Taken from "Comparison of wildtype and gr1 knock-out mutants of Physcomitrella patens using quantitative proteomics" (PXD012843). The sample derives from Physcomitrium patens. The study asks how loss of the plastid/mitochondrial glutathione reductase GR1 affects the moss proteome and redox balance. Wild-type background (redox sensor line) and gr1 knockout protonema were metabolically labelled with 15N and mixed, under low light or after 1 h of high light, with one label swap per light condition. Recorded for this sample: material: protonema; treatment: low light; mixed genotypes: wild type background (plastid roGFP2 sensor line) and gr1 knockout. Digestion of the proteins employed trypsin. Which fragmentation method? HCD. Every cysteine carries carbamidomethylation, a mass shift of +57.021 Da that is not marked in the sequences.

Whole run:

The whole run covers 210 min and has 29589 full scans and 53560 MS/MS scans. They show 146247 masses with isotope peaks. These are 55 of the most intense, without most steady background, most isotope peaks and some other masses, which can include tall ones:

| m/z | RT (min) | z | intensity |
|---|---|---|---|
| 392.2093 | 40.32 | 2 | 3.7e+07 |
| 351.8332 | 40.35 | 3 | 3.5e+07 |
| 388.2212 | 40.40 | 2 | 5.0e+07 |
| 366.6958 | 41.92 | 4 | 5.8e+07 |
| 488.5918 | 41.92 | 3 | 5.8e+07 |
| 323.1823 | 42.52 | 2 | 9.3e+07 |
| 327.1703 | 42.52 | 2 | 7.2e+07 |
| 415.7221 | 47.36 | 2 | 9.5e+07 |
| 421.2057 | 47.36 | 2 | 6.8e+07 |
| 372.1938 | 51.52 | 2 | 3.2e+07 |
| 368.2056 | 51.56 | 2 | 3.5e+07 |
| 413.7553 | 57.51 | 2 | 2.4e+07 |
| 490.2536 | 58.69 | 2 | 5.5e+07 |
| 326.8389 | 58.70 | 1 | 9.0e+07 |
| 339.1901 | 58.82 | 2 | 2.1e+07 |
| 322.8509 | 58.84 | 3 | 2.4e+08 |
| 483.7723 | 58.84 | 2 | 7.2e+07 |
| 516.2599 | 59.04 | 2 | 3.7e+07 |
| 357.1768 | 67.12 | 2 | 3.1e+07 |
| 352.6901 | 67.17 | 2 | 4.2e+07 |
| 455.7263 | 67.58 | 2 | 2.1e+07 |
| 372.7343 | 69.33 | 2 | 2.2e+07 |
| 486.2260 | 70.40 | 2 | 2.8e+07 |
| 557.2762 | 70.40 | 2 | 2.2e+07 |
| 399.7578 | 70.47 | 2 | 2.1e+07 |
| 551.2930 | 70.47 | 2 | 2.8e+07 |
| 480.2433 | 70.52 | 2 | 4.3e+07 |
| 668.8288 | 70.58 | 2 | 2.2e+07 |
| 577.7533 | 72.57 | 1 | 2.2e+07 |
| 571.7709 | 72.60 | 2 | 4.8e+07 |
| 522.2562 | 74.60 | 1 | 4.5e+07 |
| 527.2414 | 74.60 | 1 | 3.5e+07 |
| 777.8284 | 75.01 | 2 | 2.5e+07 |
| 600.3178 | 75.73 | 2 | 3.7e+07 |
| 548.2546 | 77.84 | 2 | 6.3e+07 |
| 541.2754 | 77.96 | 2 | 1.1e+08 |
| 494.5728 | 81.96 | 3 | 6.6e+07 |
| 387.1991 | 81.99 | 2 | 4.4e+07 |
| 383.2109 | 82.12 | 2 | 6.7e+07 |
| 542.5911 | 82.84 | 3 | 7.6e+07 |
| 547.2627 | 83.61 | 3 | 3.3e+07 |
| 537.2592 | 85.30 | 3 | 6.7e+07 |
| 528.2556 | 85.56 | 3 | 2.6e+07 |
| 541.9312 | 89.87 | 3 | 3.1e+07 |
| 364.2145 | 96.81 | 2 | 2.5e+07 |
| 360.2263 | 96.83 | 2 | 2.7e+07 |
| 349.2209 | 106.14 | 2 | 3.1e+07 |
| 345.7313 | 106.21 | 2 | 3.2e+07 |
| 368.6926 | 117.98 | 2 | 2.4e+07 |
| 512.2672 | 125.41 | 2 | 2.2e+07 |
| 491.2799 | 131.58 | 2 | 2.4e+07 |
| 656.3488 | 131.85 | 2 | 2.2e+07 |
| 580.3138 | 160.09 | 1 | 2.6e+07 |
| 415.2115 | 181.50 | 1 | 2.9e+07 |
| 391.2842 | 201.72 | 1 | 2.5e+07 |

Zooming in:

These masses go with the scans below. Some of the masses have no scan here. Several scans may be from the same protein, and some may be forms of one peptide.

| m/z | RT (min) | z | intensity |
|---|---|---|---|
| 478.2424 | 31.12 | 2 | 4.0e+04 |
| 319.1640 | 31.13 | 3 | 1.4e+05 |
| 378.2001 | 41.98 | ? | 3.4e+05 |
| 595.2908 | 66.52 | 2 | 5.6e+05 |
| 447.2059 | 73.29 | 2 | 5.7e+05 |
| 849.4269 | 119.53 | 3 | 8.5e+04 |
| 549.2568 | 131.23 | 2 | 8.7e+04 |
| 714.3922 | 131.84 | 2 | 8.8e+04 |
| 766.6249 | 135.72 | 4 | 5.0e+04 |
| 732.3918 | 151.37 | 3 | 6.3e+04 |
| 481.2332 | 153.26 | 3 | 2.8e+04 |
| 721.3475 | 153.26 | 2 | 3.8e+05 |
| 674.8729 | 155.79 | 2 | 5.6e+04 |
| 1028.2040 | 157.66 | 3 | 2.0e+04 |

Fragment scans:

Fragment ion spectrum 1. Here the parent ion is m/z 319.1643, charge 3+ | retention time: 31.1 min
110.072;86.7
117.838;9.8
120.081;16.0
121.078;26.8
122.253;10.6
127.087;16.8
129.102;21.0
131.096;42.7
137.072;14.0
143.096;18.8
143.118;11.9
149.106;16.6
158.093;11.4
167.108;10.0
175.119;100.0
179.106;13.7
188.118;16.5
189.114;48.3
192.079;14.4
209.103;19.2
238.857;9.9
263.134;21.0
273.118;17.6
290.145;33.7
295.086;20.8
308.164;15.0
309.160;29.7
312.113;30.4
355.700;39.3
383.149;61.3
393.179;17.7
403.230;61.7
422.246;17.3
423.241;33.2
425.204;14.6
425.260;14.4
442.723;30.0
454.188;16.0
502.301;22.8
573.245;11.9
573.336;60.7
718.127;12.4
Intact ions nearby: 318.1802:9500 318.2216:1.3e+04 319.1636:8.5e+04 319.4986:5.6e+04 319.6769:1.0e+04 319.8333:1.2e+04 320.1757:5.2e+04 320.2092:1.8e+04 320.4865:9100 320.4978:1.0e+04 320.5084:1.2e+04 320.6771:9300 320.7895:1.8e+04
Labelled peaks: 175.119 [y1], 502.301 [y4], 573.336 [y5], 355.700 [y6++], 383.149 [b3], 192.079 [b3++], 454.188 [b4], 158.093 [y1-NH3], 110.072 [Imm-H]
Peptide call: MNHAIDVR, 90%; alternatively MNHAIVDR, 5%

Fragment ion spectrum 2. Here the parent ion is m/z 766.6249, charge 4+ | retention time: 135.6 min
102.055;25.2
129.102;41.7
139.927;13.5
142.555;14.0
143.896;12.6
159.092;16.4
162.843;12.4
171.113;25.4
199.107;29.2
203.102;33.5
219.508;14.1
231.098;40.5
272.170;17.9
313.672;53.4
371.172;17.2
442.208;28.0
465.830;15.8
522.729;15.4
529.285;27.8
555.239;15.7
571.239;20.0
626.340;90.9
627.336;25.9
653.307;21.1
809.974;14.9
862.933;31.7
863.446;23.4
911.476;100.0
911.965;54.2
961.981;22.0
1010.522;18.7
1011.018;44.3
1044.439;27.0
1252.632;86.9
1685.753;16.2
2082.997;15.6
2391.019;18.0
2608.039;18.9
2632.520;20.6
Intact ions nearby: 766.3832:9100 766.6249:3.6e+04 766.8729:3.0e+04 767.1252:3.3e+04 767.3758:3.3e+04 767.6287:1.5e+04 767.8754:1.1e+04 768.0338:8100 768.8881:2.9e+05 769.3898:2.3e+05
Labelled peaks: 529.285 [y4], 626.340 [y5], 313.672 [y5++], 1252.632 [y11], 862.933 [y15++], 911.476 [y16++], 961.981 [y17++], 1010.522 [y18++], 231.098 [b2], 1044.439 [b9], 522.729 [b9++], 203.102 [a2], 171.113 [internal PT-CO], 199.107 [internal PT], 371.172 [internal PSW], 442.208 [internal PSWA], 571.239 [internal PTENE], 102.055 [Imm-E], 159.092 [Imm-W], 1011.018 [y18++ iso1]
Peptide call: TEDKPTENEPTPSWAKPGTEELPPWAR, 90%

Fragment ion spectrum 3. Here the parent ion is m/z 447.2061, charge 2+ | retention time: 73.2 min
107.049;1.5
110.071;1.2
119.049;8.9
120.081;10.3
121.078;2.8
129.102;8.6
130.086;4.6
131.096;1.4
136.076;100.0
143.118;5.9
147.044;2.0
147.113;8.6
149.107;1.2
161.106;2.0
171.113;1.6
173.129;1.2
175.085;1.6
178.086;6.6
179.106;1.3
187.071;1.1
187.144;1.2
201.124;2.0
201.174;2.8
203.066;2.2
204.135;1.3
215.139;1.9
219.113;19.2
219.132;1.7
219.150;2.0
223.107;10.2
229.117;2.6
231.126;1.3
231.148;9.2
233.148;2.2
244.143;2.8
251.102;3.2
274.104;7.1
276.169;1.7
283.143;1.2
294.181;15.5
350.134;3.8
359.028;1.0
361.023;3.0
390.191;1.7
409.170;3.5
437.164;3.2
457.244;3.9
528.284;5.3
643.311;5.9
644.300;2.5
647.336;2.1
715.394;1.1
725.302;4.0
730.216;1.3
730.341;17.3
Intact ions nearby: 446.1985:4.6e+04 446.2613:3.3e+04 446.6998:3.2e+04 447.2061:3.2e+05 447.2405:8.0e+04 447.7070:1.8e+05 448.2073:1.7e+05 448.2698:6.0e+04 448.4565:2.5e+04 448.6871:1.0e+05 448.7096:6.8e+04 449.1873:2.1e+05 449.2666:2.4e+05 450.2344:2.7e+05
Labelled peaks: 147.113 [y1], 294.181 [y2], 457.244 [y3], 528.284 [y4], 643.311 [y5], 730.341 [y6], 251.102 [b2], 437.164 [b4], 129.102 [y1-H2O], 130.086 [y1-NH3], 276.169 [y2-H2O], 223.107 [a2], 409.170 [a4], 187.071 [internal DA], 203.066 [internal SD], 274.104 [internal SDA], 350.134 [internal DAY], 120.081 [Imm-F], 136.076 [Imm-Y]
Peptide call: YSDAYFK, 99%

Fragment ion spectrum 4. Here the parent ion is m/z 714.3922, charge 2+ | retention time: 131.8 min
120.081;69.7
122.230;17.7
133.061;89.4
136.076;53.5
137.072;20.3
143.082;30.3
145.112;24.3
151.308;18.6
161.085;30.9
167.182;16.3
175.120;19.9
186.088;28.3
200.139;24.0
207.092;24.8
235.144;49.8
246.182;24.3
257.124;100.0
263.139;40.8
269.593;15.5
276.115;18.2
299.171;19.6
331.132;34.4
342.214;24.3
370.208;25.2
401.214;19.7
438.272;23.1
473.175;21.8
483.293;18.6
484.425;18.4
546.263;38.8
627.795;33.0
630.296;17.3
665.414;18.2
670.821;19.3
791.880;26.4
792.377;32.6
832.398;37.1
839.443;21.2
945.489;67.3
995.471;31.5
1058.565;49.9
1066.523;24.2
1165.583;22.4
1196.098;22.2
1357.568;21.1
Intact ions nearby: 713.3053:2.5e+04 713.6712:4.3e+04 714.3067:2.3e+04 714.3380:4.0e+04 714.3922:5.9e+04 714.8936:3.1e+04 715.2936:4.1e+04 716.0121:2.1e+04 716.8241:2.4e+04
Labelled peaks: 246.182 [y2], 832.398 [y7], 945.489 [y8], 1058.565 [y9], 143.082 [b2], 257.124 [b3], 370.208 [b4], 483.293 [b5], 1165.583 [b11-NH3], 342.214 [a4], 299.171 [internal ANL]
Peptide call: AANLLLDENEVVK, 99%

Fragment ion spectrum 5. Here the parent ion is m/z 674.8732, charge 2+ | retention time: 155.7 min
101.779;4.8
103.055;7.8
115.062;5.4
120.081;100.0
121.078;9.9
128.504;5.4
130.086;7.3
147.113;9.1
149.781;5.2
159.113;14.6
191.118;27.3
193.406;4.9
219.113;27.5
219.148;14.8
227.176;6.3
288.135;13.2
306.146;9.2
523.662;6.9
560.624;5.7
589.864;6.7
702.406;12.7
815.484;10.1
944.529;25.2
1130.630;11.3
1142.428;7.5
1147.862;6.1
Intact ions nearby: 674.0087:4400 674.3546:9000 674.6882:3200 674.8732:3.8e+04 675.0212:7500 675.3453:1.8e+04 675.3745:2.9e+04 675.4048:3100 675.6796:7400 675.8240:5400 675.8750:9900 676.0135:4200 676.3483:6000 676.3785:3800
Labelled peaks: 147.113 [y1], 702.406 [y6], 815.484 [y7], 944.529 [y8], 1130.630 [y10], 219.113 [b2], 306.146 [b3], 130.086 [y1-NH3], 288.135 [b3-H2O], 191.118 [a2], 120.081 [Imm-F]
Peptide call: FASVELVDEVIK, 99%

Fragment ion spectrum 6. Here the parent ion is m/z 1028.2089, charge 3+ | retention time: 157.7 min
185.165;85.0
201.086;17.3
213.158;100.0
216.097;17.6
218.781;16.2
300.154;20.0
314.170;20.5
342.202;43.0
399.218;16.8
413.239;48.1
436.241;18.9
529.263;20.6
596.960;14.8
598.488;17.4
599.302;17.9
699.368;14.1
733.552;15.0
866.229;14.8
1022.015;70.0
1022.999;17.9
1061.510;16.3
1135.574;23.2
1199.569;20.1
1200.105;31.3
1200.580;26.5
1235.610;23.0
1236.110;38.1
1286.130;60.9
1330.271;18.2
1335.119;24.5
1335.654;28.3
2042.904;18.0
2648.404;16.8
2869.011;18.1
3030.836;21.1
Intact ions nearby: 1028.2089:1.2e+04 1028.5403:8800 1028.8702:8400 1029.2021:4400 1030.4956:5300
Labelled peaks: 436.241 [y4], 599.302 [y5], 300.154 [y5++], 1022.015 [y18++], 1135.574 [y20++], 1200.105 [y21++], 1235.610 [y22++], 1286.130 [y23++], 1335.654 [y24++], 213.158 [b2], 342.202 [b3], 413.239 [b4], 185.165 [a2], 201.086 [internal EA], 314.170 [internal LEA], 1236.110 [y22++ iso1]
Peptide call: VLEAVTAENLPVLATDEKYNEAIYSTTK, 90%

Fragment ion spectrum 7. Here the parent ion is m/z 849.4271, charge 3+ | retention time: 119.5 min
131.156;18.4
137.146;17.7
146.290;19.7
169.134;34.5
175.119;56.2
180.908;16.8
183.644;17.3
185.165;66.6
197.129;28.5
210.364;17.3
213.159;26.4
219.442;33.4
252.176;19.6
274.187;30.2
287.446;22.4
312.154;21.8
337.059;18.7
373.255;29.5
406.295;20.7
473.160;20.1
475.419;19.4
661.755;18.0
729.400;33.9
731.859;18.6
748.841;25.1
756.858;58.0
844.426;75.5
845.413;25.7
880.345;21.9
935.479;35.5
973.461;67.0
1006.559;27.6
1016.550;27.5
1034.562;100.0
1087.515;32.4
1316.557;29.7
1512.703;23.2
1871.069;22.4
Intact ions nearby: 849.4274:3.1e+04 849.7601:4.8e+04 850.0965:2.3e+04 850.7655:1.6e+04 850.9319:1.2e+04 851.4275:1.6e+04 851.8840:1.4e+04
Labelled peaks: 175.119 [y1], 274.187 [y2], 373.255 [y3], 729.400 [y6], 844.426 [y7], 973.461 [y8], 1087.515 [y9], 1512.703 [y13], 756.858 [y13++], 213.159 [b2], 1034.562 [b10], 1016.550 [b10-H2O], 185.165 [a2], 169.134 [internal VP-CO], 197.129 [internal VP], 312.154 [internal PVD], 473.160 [internal DNNE]
Peptide call: LVGNLVHDSVPVDNNEDNNQVVR, 99%

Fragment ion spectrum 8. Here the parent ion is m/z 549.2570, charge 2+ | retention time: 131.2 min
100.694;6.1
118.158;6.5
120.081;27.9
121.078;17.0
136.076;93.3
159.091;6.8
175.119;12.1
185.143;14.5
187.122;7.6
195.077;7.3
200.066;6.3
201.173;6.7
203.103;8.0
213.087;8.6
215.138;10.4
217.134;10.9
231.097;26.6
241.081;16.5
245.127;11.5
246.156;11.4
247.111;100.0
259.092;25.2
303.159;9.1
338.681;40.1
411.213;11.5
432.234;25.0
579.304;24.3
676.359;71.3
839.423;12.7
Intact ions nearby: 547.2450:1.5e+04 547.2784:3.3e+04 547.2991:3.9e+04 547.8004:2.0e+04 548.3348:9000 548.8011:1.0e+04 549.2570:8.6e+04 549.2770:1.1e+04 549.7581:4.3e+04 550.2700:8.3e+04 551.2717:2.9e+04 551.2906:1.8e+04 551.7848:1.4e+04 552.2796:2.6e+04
Labelled peaks: 175.119 [y1], 246.156 [y2], 432.234 [y3], 579.304 [y4], 676.359 [y5], 338.681 [y5++], 839.423 [y6], 259.092 [b2], 241.081 [b2-H2O], 231.097 [a2], 217.134 [internal PF-CO], 245.127 [internal PF], 120.081 [Imm-F], 136.076 [Imm-Y], 159.091 [Imm-W]
Peptide call: EEYPFWAR, 99%

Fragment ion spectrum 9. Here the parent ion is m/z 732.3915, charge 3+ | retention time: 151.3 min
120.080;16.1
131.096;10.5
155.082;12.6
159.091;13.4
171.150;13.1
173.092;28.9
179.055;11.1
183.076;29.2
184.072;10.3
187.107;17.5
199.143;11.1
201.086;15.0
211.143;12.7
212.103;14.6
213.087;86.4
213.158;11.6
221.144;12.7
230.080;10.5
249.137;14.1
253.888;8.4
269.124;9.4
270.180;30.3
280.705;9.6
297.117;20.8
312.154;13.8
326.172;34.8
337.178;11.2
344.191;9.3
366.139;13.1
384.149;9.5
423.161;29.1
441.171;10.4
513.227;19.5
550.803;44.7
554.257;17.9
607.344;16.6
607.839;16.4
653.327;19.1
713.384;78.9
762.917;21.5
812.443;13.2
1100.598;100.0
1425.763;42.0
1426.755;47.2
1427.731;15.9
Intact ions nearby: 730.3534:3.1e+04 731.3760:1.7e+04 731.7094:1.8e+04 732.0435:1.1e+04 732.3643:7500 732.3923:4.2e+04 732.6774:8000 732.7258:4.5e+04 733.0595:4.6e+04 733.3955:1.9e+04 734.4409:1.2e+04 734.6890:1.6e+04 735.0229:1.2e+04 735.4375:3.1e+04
Labelled peaks: 1100.598 [y9], 550.803 [y9++], 607.344 [y10++], 1425.763 [y12], 713.384 [y12++], 762.917 [y13++], 812.443 [y14++], 201.086 [b2], 183.076 [b2-H2O], 297.117 [b4-H2O], 384.149 [b5-H2O], 441.171 [b6-H2O], 554.257 [b7-H2O], 653.327 [b8-H2O], 173.092 [a2], 171.150 [internal VV-CO], 199.143 [internal VV], 211.143 [internal IP], 213.087 [internal PD], 213.158 [internal LV], 270.180 [internal GLV], 312.154 [internal VPD], 326.172 [internal PDI], 1426.755 [y12 iso1]
Peptide call: EAGGSGLVVPDIPLEETDKLR, 90%

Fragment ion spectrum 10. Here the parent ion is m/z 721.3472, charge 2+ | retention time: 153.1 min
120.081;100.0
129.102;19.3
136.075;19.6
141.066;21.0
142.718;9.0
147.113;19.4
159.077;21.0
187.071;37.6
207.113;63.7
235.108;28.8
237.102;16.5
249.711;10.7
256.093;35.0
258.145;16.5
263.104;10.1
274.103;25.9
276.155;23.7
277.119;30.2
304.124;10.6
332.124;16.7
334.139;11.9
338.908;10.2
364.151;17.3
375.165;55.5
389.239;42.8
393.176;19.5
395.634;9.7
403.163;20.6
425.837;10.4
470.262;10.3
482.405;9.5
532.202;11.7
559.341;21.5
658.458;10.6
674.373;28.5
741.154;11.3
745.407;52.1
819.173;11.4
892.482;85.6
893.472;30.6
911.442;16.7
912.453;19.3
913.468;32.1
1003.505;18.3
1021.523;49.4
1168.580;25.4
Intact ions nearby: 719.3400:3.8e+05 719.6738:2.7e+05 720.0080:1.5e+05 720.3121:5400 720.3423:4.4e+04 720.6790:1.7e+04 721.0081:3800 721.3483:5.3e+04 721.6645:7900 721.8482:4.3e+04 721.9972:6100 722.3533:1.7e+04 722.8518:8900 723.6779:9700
Labelled peaks: 147.113 [y1], 276.155 [y2], 389.239 [y3], 559.341 [y5], 674.373 [y6], 745.407 [y7], 892.482 [y8], 1021.523 [y9], 1168.580 [y10], 187.071 [b2], 274.103 [b3], 129.102 [y1-H2O], 258.145 [y2-H2O], 1003.505 [y9-H2O], 256.093 [b3-H2O], 403.163 [b4-H2O], 532.202 [b5-H2O], 159.077 [a2], 207.113 [internal SF-CO], 235.108 [internal SF], 277.119 [internal FE], 334.139 [internal FAD], 364.151 [internal SFE], 120.081 [Imm-F]
Peptide call: ADSFEFADAVLEK, 99%

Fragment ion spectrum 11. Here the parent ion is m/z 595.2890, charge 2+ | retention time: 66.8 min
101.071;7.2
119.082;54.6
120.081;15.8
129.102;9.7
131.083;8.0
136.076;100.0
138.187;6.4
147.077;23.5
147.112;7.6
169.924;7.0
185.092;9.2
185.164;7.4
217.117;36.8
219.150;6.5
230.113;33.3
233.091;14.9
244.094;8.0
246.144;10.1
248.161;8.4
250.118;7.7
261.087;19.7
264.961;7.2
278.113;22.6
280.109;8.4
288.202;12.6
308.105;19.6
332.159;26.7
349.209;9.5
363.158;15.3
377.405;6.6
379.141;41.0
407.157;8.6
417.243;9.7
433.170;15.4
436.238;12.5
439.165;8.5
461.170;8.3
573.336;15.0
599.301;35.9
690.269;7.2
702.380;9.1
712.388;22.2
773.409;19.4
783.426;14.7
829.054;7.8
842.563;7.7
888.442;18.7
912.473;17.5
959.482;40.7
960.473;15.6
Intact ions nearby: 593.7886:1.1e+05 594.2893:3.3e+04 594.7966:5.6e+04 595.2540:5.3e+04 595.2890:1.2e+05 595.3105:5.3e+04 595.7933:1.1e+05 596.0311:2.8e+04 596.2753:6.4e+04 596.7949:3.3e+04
Labelled peaks: 147.112 [y1], 248.161 [y2], 349.209 [y3], 436.238 [y4], 599.301 [y5], 712.388 [y6], 783.426 [y7], 912.473 [y8], 278.113 [b2], 407.157 [b3], 129.102 [y1-H2O], 261.087 [b2-NH3], 461.170 [b4-NH3], 250.118 [a2], 136.076 [Imm-Y]
Peptide call: YNEAIYSTTK, 99%

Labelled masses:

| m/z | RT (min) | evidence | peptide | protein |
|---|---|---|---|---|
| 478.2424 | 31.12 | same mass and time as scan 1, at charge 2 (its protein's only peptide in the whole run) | MNHAIDVR | Predicted protein (A9U4Z5) (rests on one peptide) |
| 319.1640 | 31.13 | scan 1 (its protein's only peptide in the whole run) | MNHAIDVR | Predicted protein (A9U4Z5) (rests on one peptide) |
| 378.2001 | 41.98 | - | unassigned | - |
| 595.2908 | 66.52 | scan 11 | YNEAIYSTTK | TPM domain-containing protein (A0A2K1JVC8) |
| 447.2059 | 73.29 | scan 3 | YSDAYFK | a variant or close relative of 60S ribosomal protein L6 (A9RUW5) |
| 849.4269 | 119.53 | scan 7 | LVGNLVHDSVPVDNNEDNNQVVR | serine--tRNA ligase (A0A7I4AHZ5) |
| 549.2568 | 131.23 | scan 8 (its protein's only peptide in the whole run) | EEYPFWAR | Uncharacterized protein (A9RAW3) (rests on one peptide) |
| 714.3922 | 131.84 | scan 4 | AANLLLDENEVVK | non-specific serine/threonine protein kinase (A0A2K1L8V1) |
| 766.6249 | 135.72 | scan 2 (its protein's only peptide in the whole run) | TEDKPTENEPTPSWAKPGTEELPPWAR | Uncharacterized protein (A0A2K1JS54) (rests on one peptide) |
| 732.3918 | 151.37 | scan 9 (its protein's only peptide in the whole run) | EAGGSGLVVPDIPLEETDKLR | Uncharacterized protein (A0A2K1KNX7) (rests on one peptide) |
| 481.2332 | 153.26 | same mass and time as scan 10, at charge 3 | ADSFEFADAVLEK | TPM domain-containing protein (A0A2K1JVC8) |
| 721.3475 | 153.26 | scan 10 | ADSFEFADAVLEK | TPM domain-containing protein (A0A2K1JVC8) |
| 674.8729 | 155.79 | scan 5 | FASVELVDEVIK | serine--tRNA ligase (A0A7I4AHZ5) |
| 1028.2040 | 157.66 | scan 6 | VLEAVTAENLPVLATDEKYNEAIYSTTK | TPM domain-containing protein (A0A2K1JVC8) |

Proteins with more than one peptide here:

- Scans 5 and 7: 2 peptides of serine--tRNA ligase (LOC112290605, A0A7I4AHZ5). These scans cover residues 26-37 and 107-129 of its 524 residues.
- Scans 6, 10 and 11: 3 peptides of TPM domain-containing protein (LOC112288519, A0A2K1JVC8). These scans cover residues 157-169 and 208-235 of its 300 residues.